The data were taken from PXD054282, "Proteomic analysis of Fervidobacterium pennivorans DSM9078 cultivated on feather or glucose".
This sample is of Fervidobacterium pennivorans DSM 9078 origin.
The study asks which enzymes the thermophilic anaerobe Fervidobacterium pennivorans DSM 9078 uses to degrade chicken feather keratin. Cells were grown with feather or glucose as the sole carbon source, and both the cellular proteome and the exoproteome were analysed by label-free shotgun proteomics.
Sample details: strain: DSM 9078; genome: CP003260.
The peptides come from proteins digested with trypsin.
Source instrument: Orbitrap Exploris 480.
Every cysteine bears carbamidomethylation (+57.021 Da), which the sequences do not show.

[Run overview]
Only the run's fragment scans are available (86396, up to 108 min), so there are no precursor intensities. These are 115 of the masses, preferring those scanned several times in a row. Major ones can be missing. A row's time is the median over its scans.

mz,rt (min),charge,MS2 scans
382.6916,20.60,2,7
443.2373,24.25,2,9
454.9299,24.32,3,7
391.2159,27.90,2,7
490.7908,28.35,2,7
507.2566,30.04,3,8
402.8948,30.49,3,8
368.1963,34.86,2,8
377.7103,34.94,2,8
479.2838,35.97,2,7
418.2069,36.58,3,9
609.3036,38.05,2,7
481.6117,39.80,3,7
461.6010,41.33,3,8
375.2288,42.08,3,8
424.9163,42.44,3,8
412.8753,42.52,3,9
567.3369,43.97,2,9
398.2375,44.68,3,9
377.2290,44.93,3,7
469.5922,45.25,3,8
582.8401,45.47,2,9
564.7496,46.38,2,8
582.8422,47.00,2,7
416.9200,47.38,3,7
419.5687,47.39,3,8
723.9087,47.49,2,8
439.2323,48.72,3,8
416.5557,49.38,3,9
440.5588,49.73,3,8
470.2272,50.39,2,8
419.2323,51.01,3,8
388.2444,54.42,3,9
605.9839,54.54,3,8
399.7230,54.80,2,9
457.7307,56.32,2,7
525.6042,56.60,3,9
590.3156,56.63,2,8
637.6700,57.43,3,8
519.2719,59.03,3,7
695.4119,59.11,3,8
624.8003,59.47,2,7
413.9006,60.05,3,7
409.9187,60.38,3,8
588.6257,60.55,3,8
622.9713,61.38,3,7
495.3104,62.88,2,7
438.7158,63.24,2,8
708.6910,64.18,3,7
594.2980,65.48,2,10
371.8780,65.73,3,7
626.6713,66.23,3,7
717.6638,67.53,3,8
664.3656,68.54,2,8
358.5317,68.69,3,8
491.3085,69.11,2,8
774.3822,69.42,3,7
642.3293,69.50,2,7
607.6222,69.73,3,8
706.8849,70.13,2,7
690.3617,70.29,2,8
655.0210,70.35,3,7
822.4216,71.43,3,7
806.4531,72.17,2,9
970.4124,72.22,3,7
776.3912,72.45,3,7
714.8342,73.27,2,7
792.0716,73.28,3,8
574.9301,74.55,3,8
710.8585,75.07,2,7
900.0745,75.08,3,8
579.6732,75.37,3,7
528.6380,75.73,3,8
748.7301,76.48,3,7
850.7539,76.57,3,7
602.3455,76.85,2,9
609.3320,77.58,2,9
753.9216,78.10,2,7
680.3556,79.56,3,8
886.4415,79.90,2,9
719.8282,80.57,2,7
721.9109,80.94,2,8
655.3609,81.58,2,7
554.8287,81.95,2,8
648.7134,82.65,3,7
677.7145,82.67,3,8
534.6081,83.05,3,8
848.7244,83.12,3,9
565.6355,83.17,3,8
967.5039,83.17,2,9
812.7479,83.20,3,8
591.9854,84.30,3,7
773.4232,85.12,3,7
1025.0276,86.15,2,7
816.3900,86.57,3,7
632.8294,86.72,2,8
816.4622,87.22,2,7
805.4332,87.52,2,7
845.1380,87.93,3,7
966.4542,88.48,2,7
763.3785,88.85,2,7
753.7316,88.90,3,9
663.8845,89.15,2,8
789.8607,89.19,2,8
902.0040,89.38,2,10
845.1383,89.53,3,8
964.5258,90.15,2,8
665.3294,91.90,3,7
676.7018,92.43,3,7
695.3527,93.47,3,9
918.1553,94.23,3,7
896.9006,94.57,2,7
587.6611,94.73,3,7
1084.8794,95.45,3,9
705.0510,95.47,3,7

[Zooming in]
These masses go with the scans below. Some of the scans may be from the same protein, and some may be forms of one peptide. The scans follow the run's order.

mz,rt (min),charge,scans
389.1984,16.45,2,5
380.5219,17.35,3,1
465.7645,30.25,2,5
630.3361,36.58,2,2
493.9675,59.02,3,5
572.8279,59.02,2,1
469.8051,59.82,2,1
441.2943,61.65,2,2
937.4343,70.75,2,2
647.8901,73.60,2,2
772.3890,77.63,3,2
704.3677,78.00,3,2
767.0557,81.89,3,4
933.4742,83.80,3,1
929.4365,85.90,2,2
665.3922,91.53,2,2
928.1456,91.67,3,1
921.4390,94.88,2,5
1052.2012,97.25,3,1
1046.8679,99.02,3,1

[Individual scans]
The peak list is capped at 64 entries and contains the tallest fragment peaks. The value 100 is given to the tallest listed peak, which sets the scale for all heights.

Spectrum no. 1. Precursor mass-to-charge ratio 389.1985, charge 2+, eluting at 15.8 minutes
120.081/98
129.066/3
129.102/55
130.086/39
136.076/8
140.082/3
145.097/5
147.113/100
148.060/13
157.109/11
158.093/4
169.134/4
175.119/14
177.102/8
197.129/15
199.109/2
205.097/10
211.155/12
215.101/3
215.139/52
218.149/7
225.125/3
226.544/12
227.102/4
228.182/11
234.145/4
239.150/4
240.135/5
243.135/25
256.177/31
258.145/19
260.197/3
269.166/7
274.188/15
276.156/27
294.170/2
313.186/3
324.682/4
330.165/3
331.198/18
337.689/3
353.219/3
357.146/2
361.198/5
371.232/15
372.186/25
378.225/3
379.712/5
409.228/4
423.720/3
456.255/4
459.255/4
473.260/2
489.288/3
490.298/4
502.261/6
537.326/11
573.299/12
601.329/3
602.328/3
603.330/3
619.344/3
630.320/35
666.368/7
Sequence: FGAGNPSK (prob. 99%)
Fragment annotation: {"F immonium": 120.081, "y1-H2O": 129.102, "y1-NH3": 130.086, "y1": 147.113, "a2": 177.102, "b2": 205.097, "y2": 234.145, "y3-H2O": 313.186, "y3": 331.198, "y5": 502.261, "y6": 573.299, "y7": 630.320}

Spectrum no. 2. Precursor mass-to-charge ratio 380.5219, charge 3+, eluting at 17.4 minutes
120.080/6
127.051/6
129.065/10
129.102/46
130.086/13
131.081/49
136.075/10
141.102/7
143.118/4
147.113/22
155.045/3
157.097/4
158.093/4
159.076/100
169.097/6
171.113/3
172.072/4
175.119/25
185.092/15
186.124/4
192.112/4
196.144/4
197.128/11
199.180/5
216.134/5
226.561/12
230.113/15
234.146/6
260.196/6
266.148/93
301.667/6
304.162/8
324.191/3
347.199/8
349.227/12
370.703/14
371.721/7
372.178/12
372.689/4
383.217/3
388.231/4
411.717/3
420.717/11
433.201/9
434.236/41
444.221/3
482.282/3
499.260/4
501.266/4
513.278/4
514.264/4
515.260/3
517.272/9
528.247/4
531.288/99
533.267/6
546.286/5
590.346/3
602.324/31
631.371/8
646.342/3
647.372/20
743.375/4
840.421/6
Sequence: GAGNPSKYMSK (prob. 85%)
Fragment annotation: {"b2": 129.065, "y1-H2O": 129.102, "y1-NH3": 130.086, "Y immonium": 136.075, "y1": 147.113, "a3": 158.093, "y2-H2O": 216.134, "y2": 234.146, "y7-H2O 2+": 411.717, "y7 2+": 420.717, "y4": 528.247, "y6": 743.375, "y7": 840.421}

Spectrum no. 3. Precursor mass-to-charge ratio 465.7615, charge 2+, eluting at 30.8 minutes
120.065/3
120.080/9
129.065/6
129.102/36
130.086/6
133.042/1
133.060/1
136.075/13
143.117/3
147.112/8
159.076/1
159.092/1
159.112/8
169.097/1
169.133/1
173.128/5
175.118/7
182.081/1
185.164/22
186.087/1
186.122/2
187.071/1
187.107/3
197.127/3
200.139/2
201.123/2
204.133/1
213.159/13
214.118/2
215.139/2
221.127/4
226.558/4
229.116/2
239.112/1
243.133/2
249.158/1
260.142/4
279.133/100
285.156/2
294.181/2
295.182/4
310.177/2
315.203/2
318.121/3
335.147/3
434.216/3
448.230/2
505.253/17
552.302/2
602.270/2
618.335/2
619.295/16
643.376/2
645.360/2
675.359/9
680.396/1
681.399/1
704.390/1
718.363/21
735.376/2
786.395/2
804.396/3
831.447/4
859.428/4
Sequence: VLVNAVCR (prob. 99%)
Fragment annotation: {"C(cam) immonium": 133.042, "y1": 175.118, "a2": 185.164, "b2": 213.159, "VNA internal": 285.156, "y2-NH3": 318.121, "y2": 335.147, "y3": 434.216, "y4": 505.253, "y5-NH3": 602.270, "y5": 619.295, "y6": 718.363, "y7": 831.447}

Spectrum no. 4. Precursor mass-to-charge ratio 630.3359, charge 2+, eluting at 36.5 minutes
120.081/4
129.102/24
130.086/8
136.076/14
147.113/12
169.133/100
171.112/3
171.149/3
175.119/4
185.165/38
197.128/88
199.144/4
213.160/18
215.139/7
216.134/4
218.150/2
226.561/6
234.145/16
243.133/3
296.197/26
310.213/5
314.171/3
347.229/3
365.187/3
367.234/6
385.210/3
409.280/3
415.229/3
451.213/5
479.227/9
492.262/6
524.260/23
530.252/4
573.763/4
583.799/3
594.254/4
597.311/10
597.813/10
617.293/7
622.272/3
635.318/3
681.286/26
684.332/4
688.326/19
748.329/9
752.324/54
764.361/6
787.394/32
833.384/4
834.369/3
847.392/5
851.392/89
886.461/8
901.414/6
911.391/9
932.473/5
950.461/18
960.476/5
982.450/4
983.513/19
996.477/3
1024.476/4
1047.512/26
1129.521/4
Sequence: VLPVVASDNM[Oxidation]AK (prob. 99%)
Fragment annotation: {"y1-H2O": 129.102, "y1-NH3": 130.086, "y1": 147.113, "a2": 185.165, "b2": 213.160, "y2": 218.150, "PVV internal": 296.197, "b3": 310.213, "y3": 365.187, "PVVA internal": 367.234, "b4": 409.280, "y4-CH4SO": 415.229, "y4": 479.227, "y10-CH4SO 2+": 492.262, "y10 2+": 524.260, "y5": 594.254, "y6-CH4SO": 617.293, "y6": 681.286, "y7-CH4SO": 688.326, "y7": 752.324, "y8-CH4SO": 787.394, "y8-H2O": 833.384, "y8-NH3": 834.369, "y8": 851.392, "y9-CH4SO": 886.461, "y9": 950.461, "y10-CH4SO": 983.513, "y10": 1047.512}

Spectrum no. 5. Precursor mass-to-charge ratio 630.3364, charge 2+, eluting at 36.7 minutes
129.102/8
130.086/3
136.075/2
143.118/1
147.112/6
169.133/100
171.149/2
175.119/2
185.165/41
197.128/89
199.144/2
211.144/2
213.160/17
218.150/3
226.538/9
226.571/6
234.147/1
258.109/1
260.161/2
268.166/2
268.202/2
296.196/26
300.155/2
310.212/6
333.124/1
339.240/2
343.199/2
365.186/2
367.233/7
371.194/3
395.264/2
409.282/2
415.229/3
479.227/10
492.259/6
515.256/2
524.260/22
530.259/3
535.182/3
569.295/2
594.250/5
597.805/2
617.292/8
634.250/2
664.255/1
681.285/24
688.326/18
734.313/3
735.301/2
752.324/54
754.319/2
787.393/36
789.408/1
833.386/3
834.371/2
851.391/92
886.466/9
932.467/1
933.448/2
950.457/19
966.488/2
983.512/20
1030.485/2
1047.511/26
Same precursor as scan 4 and at about the same time. Shared peaks include scan 4's y4, y5, y6, y7, y8, y9, y10 and y10 2+.
Sequence: VLPVVASDNM[Oxidation]AK (prob. 99%)
Fragment annotation: {"y1-H2O": 129.102, "y1-NH3": 130.086, "y1": 147.112, "PV-CO internal": 169.133, "VV-CO internal": 171.149, "a2": 185.165, "PV internal": 197.128, "VV internal": 199.144, "LP internal": 211.144, "b2": 213.160, "y2": 218.150, "PVV internal": 296.196, "b3": 310.212, "NM[Oxidation]A internal": 333.124, "y3": 365.186, "PVVA internal": 367.233, "b4": 409.282, "y4-CH4SO": 415.229, "y4": 479.227, "y10-CH4SO 2+": 492.259, "y10-H2O 2+": 515.256, "y10 2+": 524.260, "y5-CH4SO": 530.259, "PVVASD internal": 569.295, "y5": 594.250, "y6-CH4SO": 617.292, "y6-NH3": 664.255, "y6": 681.285, "y7-CH4SO": 688.326, "y7-H2O": 734.313, "y7-NH3": 735.301, "y7": 752.324, "y8-CH4SO": 787.393, "y8-H2O": 833.386, "y8-NH3": 834.371, "y8": 851.391, "y9-CH4SO": 886.466, "y9": 950.457, "y10-CH4SO": 983.512, "y10-NH3": 1030.485, "y10": 1047.511}

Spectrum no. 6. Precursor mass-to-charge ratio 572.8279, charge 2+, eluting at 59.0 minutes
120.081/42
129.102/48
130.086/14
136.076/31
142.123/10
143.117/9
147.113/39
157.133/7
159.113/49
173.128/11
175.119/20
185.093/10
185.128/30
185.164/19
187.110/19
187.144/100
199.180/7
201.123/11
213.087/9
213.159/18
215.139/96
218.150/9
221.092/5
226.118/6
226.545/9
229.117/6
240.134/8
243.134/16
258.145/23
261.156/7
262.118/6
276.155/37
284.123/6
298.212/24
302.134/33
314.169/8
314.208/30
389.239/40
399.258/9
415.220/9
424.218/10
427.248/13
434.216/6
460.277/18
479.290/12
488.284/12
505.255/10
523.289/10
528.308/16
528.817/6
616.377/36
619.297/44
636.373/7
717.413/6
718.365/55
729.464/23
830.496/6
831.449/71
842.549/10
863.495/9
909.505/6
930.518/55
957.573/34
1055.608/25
Relative to scan 3, this peptide measures about 214.13 Da heavier. Recurring here: that scan's y1, y3, y4, y5, y6 and y7.
Sequence: TLVLVNAVCR (prob. 99%)
Fragment annotation: {"y1": 175.119, "a2": 187.144, "b2": 215.139, "b3": 314.208, "y3": 434.216, "y4": 505.255, "y5": 619.297, "y6": 718.365, "y7": 831.449, "y8": 930.518}

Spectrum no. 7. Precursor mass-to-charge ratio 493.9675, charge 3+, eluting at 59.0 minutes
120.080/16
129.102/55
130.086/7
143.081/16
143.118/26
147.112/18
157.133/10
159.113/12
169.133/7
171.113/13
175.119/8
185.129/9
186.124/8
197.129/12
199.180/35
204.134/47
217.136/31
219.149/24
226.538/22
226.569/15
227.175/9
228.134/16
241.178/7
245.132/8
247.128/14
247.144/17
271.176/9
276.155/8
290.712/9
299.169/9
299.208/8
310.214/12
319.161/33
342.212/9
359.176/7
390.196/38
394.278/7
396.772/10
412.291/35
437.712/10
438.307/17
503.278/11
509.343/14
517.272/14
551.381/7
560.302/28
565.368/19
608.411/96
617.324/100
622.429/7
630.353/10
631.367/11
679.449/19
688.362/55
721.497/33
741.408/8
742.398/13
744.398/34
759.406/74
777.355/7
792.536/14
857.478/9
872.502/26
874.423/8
Sequence: AVKIPVIAAGGIADGK (prob. 99%)
Fragment annotation: {"y1-H2O": 129.102, "y1-NH3": 130.086, "AA internal": 143.081, "a2": 143.118, "y1": 147.112, "IA-CO internal": 157.133, "PV-CO internal": 169.133, "b2": 171.113, "IA internal": 185.129, "y2-H2O": 186.124, "PV internal": 197.129, "y2": 204.134, "GGI internal": 228.134, "AGGI internal": 299.169, "b3": 299.208, "IPV internal": 310.214, "y3": 319.161, "y4": 390.196, "b4-H2O": 394.278, "b8 2+": 396.772, "b4": 412.291, "VKIP internal": 438.307, "y5": 503.278, "b5": 509.343, "y6": 560.302, "b6": 608.411, "y7": 617.324, "y8": 688.362, "b7": 721.497, "y9": 759.406, "b8": 792.536}
Probably mixed in: MLNILNDR [z=2] - y1 175.119, b2 245.132, b3 359.176, y4 517.272, y5 630.353, y6 744.398, y7 857.478

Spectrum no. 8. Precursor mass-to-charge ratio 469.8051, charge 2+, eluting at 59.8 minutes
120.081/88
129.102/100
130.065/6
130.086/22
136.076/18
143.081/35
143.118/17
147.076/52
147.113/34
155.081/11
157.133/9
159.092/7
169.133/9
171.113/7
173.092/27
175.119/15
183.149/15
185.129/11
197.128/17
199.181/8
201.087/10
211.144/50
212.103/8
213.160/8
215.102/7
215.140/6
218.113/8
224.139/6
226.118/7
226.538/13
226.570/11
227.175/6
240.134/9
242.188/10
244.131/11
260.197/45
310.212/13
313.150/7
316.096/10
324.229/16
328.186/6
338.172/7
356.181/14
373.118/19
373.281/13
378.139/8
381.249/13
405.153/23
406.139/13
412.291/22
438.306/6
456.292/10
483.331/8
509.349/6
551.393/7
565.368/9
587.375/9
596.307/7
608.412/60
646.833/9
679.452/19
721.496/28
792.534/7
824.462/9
Relative to scan 7, this peptide measures about 541.29 Da lighter. Recurring here: scan 7's b2, b4, b5, b6, b7 and b8. Shifted by that mass: scan 7's y8 to 147.076 (y2 here).
Sequence: AVKIPVIAAG (prob. 99%)
Fragment annotation: {"a2": 143.118, "y2": 147.076, "b2": 171.113, "y3": 218.113, "b4": 412.291, "b5": 509.349, "b6": 608.412, "b7": 721.496, "b8": 792.534}

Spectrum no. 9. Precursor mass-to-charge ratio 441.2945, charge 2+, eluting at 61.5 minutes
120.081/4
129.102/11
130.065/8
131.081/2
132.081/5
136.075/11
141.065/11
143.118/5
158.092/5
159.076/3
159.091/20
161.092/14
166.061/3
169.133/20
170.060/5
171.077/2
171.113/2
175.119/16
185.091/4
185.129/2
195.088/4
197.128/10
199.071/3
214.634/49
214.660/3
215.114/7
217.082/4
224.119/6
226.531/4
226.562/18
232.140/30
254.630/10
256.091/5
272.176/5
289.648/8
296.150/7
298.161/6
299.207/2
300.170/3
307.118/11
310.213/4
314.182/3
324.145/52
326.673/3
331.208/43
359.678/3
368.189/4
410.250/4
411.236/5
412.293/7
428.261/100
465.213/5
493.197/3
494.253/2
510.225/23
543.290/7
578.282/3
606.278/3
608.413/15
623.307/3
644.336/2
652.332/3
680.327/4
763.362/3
Relative to scan 8, this peptide measures about 57.02 Da lighter. Recurring here: scan 8's b2, b4 and b6. Shifted by that mass: that scan's y3 to 161.092 (y2 here).
Sequence: AVKIPVIAA (prob. 55%)
Fragment annotation: {"a2": 143.118, "y2": 161.092, "b2": 171.113, "b3": 299.207, "b4": 412.293, "b6": 608.413}

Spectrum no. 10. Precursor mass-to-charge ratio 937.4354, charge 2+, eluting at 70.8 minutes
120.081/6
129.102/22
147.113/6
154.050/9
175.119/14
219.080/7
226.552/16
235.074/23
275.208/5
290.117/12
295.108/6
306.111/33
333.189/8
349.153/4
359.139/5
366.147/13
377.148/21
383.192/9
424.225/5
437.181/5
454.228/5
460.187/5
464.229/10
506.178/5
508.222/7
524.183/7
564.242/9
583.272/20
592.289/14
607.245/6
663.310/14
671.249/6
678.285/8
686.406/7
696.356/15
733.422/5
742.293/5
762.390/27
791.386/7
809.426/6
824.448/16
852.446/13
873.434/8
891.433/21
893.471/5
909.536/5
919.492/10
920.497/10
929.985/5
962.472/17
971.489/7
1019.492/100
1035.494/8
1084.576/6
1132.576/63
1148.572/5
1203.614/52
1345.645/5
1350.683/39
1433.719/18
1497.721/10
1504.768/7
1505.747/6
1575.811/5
Sequence: SM[Oxidation]AAM[Oxidation]FALGAEGIQMGTR (prob. 99%)
Fragment annotation: {"F immonium": 120.081, "y1": 175.119, "M[Oxidation]A internal": 219.080, "b2": 235.074, "M[Oxidation]AA internal": 290.117, "M[Oxidation]F internal": 295.108, "b3": 306.111, "y3": 333.189, "a4": 349.153, "b4-H2O": 359.139, "AM[Oxidation]F internal": 366.147, "b4": 377.148, "b5-CH4SO": 460.187, "y4": 464.229, "b5-H2O": 506.178, "b5": 524.183, "y5": 592.289, "b6": 671.249, "b7": 742.293, "y7": 762.390, "y8": 891.433, "y9": 962.472, "y10": 1019.492, "y11": 1132.576, "y12": 1203.614, "y13": 1350.683, "y14-CH4SO": 1433.719, "y14": 1497.721}

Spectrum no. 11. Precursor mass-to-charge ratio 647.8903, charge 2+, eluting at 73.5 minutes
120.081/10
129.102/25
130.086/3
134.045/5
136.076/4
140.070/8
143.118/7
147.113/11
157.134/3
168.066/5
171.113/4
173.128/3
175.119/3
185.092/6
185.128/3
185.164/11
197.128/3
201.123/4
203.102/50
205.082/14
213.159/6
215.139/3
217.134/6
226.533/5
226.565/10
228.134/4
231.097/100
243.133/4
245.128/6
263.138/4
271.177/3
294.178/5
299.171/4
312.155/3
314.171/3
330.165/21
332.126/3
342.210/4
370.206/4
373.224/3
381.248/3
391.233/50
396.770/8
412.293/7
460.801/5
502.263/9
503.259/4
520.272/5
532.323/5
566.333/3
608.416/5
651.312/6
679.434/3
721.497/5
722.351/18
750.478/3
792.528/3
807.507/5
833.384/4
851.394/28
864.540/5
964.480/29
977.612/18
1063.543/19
Against scan 7, this peptide measures about 185.11 Da lighter. Shared peaks include scan 7's b2, b4, b6, b7, b8 and b8 2+. Shifted by that mass: that scan's y3 to 134.045 (y1 here), y4 to 205.082 (y2 here).
Sequence: AVKIPVIAAGGIAD (prob. 90%)
Fragment annotation: {"y1": 134.045, "a2": 143.118, "b2": 171.113, "y2": 205.082, "b8 2+": 396.770, "b4": 412.293, "b10 2+": 460.801, "b6": 608.416, "b7": 721.497, "b8": 792.528, "b11": 977.612}

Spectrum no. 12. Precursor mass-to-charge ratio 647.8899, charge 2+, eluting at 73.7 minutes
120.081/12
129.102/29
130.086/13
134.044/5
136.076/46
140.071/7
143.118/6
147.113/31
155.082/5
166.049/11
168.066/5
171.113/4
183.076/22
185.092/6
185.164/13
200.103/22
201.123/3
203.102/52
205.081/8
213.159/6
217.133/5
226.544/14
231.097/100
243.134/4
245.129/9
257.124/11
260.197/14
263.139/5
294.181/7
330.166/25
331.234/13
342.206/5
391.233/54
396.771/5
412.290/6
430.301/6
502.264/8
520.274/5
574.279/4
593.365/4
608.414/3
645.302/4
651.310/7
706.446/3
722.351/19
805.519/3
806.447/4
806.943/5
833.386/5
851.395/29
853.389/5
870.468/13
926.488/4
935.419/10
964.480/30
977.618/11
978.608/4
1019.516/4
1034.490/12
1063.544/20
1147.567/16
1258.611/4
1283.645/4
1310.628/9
Same precursor as scan 11 and at about the same time. Recurring here: scan 11's b2, b4, b6, b8 2+, b11, y1 and y2.
Sequence: AVKIPVIAAGGIAD (prob. 85%)
Fragment annotation: {"y1": 134.044, "a2": 143.118, "b2": 171.113, "y2": 205.081, "b8 2+": 396.771, "b4": 412.290, "y7": 574.279, "b6": 608.414, "b11": 977.618}

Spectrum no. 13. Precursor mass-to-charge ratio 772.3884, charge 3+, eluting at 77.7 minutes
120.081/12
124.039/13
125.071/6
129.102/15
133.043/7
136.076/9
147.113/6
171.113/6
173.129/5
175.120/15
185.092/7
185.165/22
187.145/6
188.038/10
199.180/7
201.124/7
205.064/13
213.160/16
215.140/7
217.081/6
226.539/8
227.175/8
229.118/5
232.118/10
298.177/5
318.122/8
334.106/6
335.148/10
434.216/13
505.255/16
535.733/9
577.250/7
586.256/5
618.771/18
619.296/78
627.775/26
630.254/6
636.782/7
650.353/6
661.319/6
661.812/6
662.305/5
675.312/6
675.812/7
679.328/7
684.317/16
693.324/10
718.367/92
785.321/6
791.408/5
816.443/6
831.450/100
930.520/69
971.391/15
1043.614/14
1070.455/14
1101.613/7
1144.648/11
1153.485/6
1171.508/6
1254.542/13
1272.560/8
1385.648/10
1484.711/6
Relative to scan 6, the neutral mass is about 1170.50 Da heavier. Recurring here: that scan's y1, y3, y4, y5, y6, y7 and y8. Moved by the same mass: that scan's b2 to 1385.648 (b14 here), b3 to 1484.711 (b15 here).
Sequence: GM[Oxidation]ESGGHIGEVTTLVLVNAVCR (prob. 99%)
Fragment annotation: {"C(cam) immonium": 133.043, "IG internal": 171.113, "VT-CO internal": 173.129, "y1": 175.120, "LV-CO internal": 185.165, "TL-CO internal": 187.145, "VT internal": 201.124, "b2": 205.064, "LV internal": 213.160, "TL internal": 215.140, "ES internal": 217.081, "EV internal": 229.118, "y2-NH3": 318.122, "b3": 334.106, "y2": 335.148, "y3": 434.216, "y4": 505.255, "b11 2+": 535.733, "b12-H2O 2+": 577.250, "b12 2+": 586.256, "y5": 619.296, "b13-H2O 2+": 627.775, "b13 2+": 636.782, "b14-H2O 2+": 684.317, "b14 2+": 693.324, "y6": 718.367, "b8": 785.321, "y7": 831.450, "y8": 930.520, "b10": 971.391, "y9": 1043.614, "b11": 1070.455, "y10": 1144.648, "b12-H2O": 1153.485, "b12": 1171.508, "b13-H2O": 1254.542, "b13": 1272.560, "b14": 1385.648, "b15": 1484.711}

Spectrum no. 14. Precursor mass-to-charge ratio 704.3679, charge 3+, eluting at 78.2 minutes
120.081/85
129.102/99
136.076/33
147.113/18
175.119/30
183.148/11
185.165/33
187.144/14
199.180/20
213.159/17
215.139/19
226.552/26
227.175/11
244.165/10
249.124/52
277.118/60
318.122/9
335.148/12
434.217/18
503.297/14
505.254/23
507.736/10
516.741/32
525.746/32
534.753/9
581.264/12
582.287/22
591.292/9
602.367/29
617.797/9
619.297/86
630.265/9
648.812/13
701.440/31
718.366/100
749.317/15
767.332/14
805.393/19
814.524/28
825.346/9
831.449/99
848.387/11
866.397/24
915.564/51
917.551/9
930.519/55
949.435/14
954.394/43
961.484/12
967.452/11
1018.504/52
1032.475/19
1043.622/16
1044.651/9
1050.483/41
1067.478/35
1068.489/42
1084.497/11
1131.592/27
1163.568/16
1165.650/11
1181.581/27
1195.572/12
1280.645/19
Relative to scan 6, the neutral mass is about 966.44 Da heavier. Recurring here: scan 6's y1, y3, y4, y5, y6, y7 and y8. Moved by the same mass: that scan's b2 to 1181.581 (b12 here), b3 to 1280.645 (b13 here).
Sequence: ESGGHIGEVTTLVLVNAVCR (prob. 99%)
Fragment annotation: {"y1": 175.119, "LV-CO internal": 185.165, "TL-CO internal": 187.144, "LV internal": 213.159, "TL internal": 215.139, "y2-NH3": 318.122, "y2": 335.148, "y3": 434.217, "y4": 505.254, "b11-H2O 2+": 525.746, "b11 2+": 534.753, "b6": 581.264, "b12-H2O 2+": 582.287, "b12 2+": 591.292, "y5": 619.297, "y6": 718.366, "b8-H2O": 749.317, "b8": 767.332, "y7": 831.449, "b9-H2O": 848.387, "b9": 866.397, "y8": 930.519, "b10-H2O": 949.435, "b10": 967.452, "b11-H2O": 1050.483, "b11": 1068.489, "b12-H2O": 1163.568, "b12": 1181.581, "b13": 1280.645}

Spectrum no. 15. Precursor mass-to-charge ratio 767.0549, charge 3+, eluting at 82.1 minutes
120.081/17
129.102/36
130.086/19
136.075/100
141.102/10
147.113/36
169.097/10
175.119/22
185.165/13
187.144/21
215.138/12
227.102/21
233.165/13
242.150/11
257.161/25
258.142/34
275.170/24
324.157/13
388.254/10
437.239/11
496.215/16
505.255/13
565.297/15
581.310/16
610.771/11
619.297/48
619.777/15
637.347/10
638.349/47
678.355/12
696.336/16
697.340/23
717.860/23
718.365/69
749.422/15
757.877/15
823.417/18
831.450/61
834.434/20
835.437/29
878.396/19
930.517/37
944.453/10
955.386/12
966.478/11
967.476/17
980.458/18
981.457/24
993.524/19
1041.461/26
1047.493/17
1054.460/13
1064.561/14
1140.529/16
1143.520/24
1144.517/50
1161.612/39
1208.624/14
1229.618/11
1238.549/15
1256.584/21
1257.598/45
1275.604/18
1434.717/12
Against scan 13, this peptide measures about 16.00 Da lighter. Recurring here: that scan's y1, y4, y5, y6, y7 and y8. Shifted by that mass: scan 13's b10 to 955.386, b11 to 1054.460.
Sequence: GMESGGHIGEVTTLVLVNAVCR (prob. 90%)
Fragment annotation: {"y1": 175.119, "y4": 505.255, "y5": 619.297, "b13-H2O 2+": 619.777, "y6": 718.365, "y7": 831.450, "y8": 930.517, "b10": 955.386, "b11": 1054.460, "b13-H2O": 1238.549}

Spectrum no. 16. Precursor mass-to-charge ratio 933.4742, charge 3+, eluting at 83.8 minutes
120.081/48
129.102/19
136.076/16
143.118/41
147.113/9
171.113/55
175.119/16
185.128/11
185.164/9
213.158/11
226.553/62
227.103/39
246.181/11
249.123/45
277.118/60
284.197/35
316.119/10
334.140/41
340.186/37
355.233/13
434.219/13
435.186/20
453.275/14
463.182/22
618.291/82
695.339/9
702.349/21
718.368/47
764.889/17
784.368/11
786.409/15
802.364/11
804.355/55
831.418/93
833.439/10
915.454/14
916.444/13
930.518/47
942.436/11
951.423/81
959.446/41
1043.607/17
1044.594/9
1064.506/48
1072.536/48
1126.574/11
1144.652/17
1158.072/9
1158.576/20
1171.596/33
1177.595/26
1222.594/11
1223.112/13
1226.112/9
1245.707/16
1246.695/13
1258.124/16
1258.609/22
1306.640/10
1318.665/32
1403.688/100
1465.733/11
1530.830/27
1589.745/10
Relative to scan 13, the neutral mass is about 483.26 Da heavier. The peaks in common include scan 13's y1, y3, y6, y8, y9 and y10.
Sequence: AVIAEGM[Oxidation]ESGGHIGEVTTLVLVNAVCR (prob. 85%)
Fragment annotation: {"a2": 143.118, "b2": 171.113, "y1": 175.119, "b3": 284.197, "b4": 355.233, "y3": 434.219, "y6": 718.368, "y8": 930.518, "y9": 1043.607, "y10": 1144.652, "y22 2+": 1158.072, "y22 2+ isotope": 1158.576, "y23 2+": 1222.594, "y24-CH4SO 2+": 1226.112, "y11": 1245.707, "y24 2+": 1258.124, "y14": 1530.830}

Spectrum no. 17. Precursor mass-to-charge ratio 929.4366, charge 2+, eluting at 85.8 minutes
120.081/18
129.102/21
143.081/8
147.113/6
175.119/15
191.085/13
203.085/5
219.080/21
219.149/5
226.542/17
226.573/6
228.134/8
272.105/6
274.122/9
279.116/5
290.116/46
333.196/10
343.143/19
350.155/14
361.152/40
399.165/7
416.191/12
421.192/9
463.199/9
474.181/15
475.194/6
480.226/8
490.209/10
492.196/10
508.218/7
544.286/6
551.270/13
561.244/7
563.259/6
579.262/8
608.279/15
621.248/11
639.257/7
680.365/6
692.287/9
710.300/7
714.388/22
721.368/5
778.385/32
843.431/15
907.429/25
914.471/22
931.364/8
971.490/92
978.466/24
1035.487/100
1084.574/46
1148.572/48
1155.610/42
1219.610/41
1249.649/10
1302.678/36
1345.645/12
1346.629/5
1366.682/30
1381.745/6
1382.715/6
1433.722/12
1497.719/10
Against scan 10, this peptide measures about 16.00 Da lighter. Shared peaks include that scan's y1 and y14. Shifted by that mass: scan 10's b2 to 219.080, b3 to 290.116, b4 to 361.152.
Sequence: SMAAMFALGAEGIQM[Oxidation]GTR (prob. 99%)
Fragment annotation: {"F immonium": 120.081, "AA internal": 143.081, "y1": 175.119, "a2": 191.085, "MA internal": 203.085, "b2": 219.080, "b3-H2O": 272.105, "MAA internal": 274.122, "MF internal": 279.116, "b3": 290.116, "b4-H2O": 343.143, "AMF internal": 350.155, "b4": 361.152, "AAMF internal": 421.192, "y4-NH3": 463.199, "b5-H2O": 474.181, "y4": 480.226, "b5": 492.196, "y5-CH4SO": 544.286, "y5": 608.279, "b6-H2O": 621.248, "b6": 639.257, "b7-H2O": 692.287, "b7": 710.300, "y7-CH4SO": 714.388, "y6": 721.368, "y7": 778.385, "y8-CH4SO": 843.431, "y8": 907.429, "y9-CH4SO": 914.471, "y10-CH4SO": 971.490, "y9": 978.466, "y10": 1035.487, "y11-CH4SO": 1084.574, "y11": 1148.572, "y12-CH4SO": 1155.610, "y12": 1219.610, "y13-CH4SO": 1302.678, "y13": 1366.682, "y14-CH4SO": 1433.722, "y14": 1497.719}

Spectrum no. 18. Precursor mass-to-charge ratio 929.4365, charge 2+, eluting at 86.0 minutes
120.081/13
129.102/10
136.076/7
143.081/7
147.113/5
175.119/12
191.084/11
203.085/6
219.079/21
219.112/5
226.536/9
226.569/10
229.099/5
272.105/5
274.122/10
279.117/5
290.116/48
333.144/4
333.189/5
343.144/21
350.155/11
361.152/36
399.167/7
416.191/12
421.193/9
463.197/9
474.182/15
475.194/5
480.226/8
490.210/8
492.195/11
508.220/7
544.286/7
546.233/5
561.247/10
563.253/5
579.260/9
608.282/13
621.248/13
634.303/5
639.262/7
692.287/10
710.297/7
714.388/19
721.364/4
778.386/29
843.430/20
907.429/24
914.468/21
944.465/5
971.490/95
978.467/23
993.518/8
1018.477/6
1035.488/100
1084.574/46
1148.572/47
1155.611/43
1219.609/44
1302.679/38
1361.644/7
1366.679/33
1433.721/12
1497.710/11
The same precursor as scan 17 and at about the same time. Recurring here: scan 17's y7, y8, y9, y10, y11, y12, y13 and y14.
Sequence: SMAAMFALGAEGIQM[Oxidation]GTR (prob. 99%)
Fragment annotation: {"F immonium": 120.081, "AA internal": 143.081, "y1": 175.119, "a2": 191.084, "MA internal": 203.085, "b2": 219.079, "FA internal": 219.112, "b3-H2O": 272.105, "MAA internal": 274.122, "MF internal": 279.117, "b3": 290.116, "y3": 333.189, "b4-H2O": 343.144, "AMF internal": 350.155, "b4": 361.152, "AAMF internal": 421.193, "y4-NH3": 463.197, "b5-H2O": 474.182, "y4": 480.226, "b5": 492.195, "y5-CH4SO": 544.286, "y5": 608.282, "b6-H2O": 621.248, "b6": 639.262, "b7-H2O": 692.287, "b7": 710.297, "y7-CH4SO": 714.388, "y6": 721.364, "y7": 778.386, "y8-CH4SO": 843.430, "y8": 907.429, "y9-CH4SO": 914.468, "y10-CH4SO": 971.490, "y9": 978.467, "y10": 1035.488, "y11-CH4SO": 1084.574, "y11": 1148.572, "y12-CH4SO": 1155.611, "y12": 1219.609, "y13-CH4SO": 1302.679, "y13": 1366.679, "y14-CH4SO": 1433.721, "y14": 1497.710}

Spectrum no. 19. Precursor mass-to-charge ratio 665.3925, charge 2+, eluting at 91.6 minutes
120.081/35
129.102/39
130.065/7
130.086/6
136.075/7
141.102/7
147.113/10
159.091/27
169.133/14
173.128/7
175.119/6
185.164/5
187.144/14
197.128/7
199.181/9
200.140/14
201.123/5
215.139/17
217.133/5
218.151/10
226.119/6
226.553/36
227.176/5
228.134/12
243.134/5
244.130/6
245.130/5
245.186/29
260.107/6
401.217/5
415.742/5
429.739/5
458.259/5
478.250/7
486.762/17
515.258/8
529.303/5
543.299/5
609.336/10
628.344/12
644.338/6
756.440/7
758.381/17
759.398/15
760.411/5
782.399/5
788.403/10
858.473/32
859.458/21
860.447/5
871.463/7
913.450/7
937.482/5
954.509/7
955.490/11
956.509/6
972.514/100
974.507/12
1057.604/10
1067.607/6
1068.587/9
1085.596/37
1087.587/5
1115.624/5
Sequence: LTDKPFGVNIIL (prob. 99%)
Fragment annotation: {"F immonium": 120.081, "a2": 187.144, "b2-H2O": 197.128, "NI-CO internal": 200.140, "b2": 215.139, "PF-CO internal": 217.133, "y2-H2O": 227.176, "NI internal": 228.134, "DK internal": 244.130, "PF internal": 245.130, "y2": 245.186, "PFGV internal": 401.217, "b8 2+": 429.739, "b4": 458.259, "b9-NH3 2+": 478.250, "b9 2+": 486.762, "PFGVN internal": 515.258, "b10 2+": 543.299, "PFGVNI internal": 628.344, "b7": 759.398, "b8": 858.473, "b9-H2O": 954.509, "b9-NH3": 955.490, "b9": 972.514, "a10": 1057.604, "b10": 1085.596}

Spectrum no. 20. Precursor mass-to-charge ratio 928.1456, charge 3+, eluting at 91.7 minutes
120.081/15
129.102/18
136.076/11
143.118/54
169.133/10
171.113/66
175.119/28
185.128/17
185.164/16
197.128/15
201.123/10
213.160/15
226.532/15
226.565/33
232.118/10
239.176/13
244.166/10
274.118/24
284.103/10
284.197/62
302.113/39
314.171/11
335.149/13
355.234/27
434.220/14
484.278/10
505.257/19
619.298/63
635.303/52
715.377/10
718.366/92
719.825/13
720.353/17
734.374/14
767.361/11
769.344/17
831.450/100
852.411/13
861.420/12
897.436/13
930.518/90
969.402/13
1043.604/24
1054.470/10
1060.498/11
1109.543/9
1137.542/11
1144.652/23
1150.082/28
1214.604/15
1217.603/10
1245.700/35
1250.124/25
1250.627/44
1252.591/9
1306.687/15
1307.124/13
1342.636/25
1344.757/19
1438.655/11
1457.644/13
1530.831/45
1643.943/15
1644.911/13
Relative to scan 16, this peptide measures about 15.99 Da lighter. Recurring here: that scan's y1, y3, y6, y8, y9, y10, y11 and y14. Shifted by that mass, divided by the ion's charge: that scan's y22 2+ to 1150.082, y23 2+ to 1214.604, y24 2+ to 1250.124.
Sequence: AVIAEGMESGGHIGEVTTLVLVNAVCR (prob. 99%)
Fragment annotation: {"a2": 143.118, "b2": 171.113, "y1": 175.119, "IA internal": 185.128, "VI-CO internal": 185.164, "VT internal": 201.123, "VI internal": 213.160, "b3": 284.197, "IAE internal": 314.171, "y2": 335.149, "b4": 355.234, "y3": 434.220, "b5": 484.278, "y4": 505.257, "y5": 619.298, "y6": 718.366, "y7": 831.450, "b18-H2O 2+": 861.420, "y8": 930.518, "y9": 1043.604, "y10": 1144.652, "y22 2+": 1150.082, "y23 2+": 1214.604, "y11": 1245.700, "y24 2+": 1250.124, "y24 2+ isotope": 1250.627, "b13": 1252.591, "y12": 1344.757, "b15": 1438.655, "y14": 1530.831}

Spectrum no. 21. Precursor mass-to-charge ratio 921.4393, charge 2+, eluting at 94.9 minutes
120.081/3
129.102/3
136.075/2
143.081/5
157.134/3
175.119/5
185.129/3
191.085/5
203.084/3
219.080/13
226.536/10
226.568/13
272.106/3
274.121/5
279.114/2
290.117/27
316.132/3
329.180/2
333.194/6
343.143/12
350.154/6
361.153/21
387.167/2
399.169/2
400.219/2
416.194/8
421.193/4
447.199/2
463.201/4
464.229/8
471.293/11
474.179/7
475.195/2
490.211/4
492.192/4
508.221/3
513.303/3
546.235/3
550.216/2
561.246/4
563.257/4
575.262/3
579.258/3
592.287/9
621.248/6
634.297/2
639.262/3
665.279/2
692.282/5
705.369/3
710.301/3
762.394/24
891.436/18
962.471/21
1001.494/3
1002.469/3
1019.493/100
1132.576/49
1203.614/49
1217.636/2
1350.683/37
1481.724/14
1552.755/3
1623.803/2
Compared with scan 18, the neutral mass is about 15.99 Da lighter. The peaks in common include scan 18's b2, b3, b4, b5, b6, b7 and y1. Shifted by that mass: scan 18's y4 to 464.229, y5 to 592.287, y6 to 705.369, y7 to 762.394, y8 to 891.436.
Sequence: SMAAMFALGAEGIQMGTR (prob. 99%)
Fragment annotation: {"F immonium": 120.081, "AA internal": 143.081, "AL-CO internal": 157.134, "y1": 175.119, "AL internal": 185.129, "a2": 191.085, "MA internal": 203.084, "b2": 219.080, "b3-H2O": 272.106, "MAA internal": 274.121, "MF internal": 279.114, "b3": 290.117, "b4-H2O": 343.143, "AMF internal": 350.154, "b4": 361.153, "AAMF internal": 421.193, "y4-NH3": 447.199, "y4": 464.229, "b5-H2O": 474.179, "b5": 492.192, "y5-NH3": 575.262, "y5": 592.287, "b6-H2O": 621.248, "b6": 639.262, "y6": 705.369, "b7": 710.301, "y7": 762.394, "y8": 891.436, "y9": 962.471, "y10-NH3": 1002.469, "y10": 1019.493, "y11": 1132.576, "y12": 1203.614, "y13": 1350.683, "y14": 1481.724, "y15": 1552.755, "y16": 1623.803}

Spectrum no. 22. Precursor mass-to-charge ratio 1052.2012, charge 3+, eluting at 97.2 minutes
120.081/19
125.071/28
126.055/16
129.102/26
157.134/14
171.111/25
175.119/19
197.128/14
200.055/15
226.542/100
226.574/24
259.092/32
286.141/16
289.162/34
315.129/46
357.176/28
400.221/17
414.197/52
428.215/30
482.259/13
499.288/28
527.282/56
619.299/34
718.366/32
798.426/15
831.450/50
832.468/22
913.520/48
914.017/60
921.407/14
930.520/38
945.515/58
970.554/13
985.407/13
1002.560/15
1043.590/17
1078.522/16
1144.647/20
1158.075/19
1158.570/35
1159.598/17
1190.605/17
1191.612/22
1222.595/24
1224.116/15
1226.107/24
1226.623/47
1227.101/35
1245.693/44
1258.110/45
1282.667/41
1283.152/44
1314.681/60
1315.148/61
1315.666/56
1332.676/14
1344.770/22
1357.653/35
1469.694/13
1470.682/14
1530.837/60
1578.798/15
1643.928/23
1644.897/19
Compared with scan 16, the neutral mass is about 356.18 Da heavier. The peaks in common include that scan's y8, y9, y10, y11, y14, y22 2+, y23 2+ and y24 2+. Moved by the same mass: scan 16's b2 to 527.282 (b6 here).
Sequence: IGADAVIAEGM[Oxidation]ESGGHIGEVTTLVLVNAVCR (prob. 99%)
Fragment annotation: {"b2": 171.111, "y1": 175.119, "DAV internal": 286.141, "GADA internal": 315.129, "b4": 357.176, "a5": 400.221, "b5": 428.215, "a6": 499.288, "b6": 527.282, "y5": 619.299, "y6": 718.366, "y7": 831.450, "y8": 930.520, "y9": 1043.590, "y10": 1144.647, "y22 2+": 1158.075, "y22 2+ isotope": 1158.570, "y23-CH4SO 2+": 1190.605, "y23 2+": 1222.595, "y11": 1245.693, "y24 2+": 1258.110, "y25-CH4SO 2+": 1282.667, "y25 2+": 1314.681, "y12": 1344.770, "y14": 1530.837, "y15": 1643.928}

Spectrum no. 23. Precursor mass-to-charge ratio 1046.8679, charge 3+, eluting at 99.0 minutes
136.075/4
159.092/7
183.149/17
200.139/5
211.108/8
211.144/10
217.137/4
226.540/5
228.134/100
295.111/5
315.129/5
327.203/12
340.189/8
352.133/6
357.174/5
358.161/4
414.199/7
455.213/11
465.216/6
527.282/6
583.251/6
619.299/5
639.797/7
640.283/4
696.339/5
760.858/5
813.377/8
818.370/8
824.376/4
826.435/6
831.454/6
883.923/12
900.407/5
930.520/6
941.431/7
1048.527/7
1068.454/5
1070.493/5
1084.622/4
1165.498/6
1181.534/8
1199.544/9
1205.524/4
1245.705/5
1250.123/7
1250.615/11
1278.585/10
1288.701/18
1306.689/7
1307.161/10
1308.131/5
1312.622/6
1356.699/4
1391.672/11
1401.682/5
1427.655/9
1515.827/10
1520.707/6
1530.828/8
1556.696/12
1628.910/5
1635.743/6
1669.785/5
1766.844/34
Relative to scan 22, the neutral mass is about 16.00 Da lighter. The peaks in common include that scan's b4, b6, y5, y7, y8, y11 and y14. Moved by the same mass, divided by the ion's charge: that scan's y24 2+ to 1250.123.
Sequence: IGADAVIAEGMESGGHIGEVTTLVLVNAVCR (prob. 90%)
Fragment annotation: {"b4": 357.174, "b6": 527.282, "y5": 619.299, "y7": 831.454, "y8": 930.520, "y11": 1245.705, "y24 2+": 1250.123, "y24 2+ isotope": 1250.615, "y14": 1530.828}

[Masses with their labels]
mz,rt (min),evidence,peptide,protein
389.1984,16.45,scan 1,FGAGNPSK,Enoyl-(Acyl-carrier-protein) reductase II (H9UBV8)
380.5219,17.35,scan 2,GAGNPSKYMSK,Enoyl-(Acyl-carrier-protein) reductase II (H9UBV8)
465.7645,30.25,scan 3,VLVNAVCR,Enoyl-(Acyl-carrier-protein) reductase II (H9UBV8)
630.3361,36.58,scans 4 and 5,VLPVVASDNM[Oxidation]AK,Enoyl-(Acyl-carrier-protein) reductase II (H9UBV8)
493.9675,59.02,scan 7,AVKIPVIAAGGIADGK,Enoyl-(Acyl-carrier-protein) reductase II (H9UBV8)
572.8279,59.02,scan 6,TLVLVNAVCR,Enoyl-(Acyl-carrier-protein) reductase II (H9UBV8)
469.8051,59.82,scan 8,AVKIPVIAAG,Enoyl-(Acyl-carrier-protein) reductase II (H9UBV8)
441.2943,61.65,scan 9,AVKIPVIAA (uncertain),"Enoyl-(Acyl-carrier-protein) reductase II (H9UBV8), if the peptide is right"
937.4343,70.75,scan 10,SM[Oxidation]AAM[Oxidation]FALGAEGIQMGTR,Enoyl-(Acyl-carrier-protein) reductase II (H9UBV8)
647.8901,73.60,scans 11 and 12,AVKIPVIAAGGIAD,Enoyl-(Acyl-carrier-protein) reductase II (H9UBV8)
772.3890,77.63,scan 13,GM[Oxidation]ESGGHIGEVTTLVLVNAVCR,Enoyl-(Acyl-carrier-protein) reductase II (H9UBV8)
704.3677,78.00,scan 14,ESGGHIGEVTTLVLVNAVCR,Enoyl-(Acyl-carrier-protein) reductase II (H9UBV8)
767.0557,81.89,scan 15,GMESGGHIGEVTTLVLVNAVCR,Enoyl-(Acyl-carrier-protein) reductase II (H9UBV8)
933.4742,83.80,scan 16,AVIAEGM[Oxidation]ESGGHIGEVTTLVLVNAVCR,Enoyl-(Acyl-carrier-protein) reductase II (H9UBV8)
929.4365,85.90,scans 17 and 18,SMAAMFALGAEGIQM[Oxidation]GTR,Enoyl-(Acyl-carrier-protein) reductase II (H9UBV8)
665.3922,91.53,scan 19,LTDKPFGVNIIL,Enoyl-(Acyl-carrier-protein) reductase II (H9UBV8)
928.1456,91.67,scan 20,AVIAEGMESGGHIGEVTTLVLVNAVCR,Enoyl-(Acyl-carrier-protein) reductase II (H9UBV8)
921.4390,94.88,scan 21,SMAAMFALGAEGIQMGTR,Enoyl-(Acyl-carrier-protein) reductase II (H9UBV8)
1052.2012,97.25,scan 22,IGADAVIAEGM[Oxidation]ESGGHIGEVTTLVLVNAVCR,Enoyl-(Acyl-carrier-protein) reductase II (H9UBV8)
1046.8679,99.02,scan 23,IGADAVIAEGMESGGHIGEVTTLVLVNAVCR,Enoyl-(Acyl-carrier-protein) reductase II (H9UBV8)

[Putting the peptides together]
- Scans 1, 2, 3, 4, 5, 6, 7, 8, 10, 11, 12, 13, 14, 15, 16, 17, 18, 19, 20, 21, 22 and 23: 14 peptides of Enoyl-(Acyl-carrier-protein) reductase II (Ferpe_0889, H9UBV8). These scans cover residues 65-76, 98-109, 117-128 and 133-197 of its 315 residues. Scan 9 may belong here too.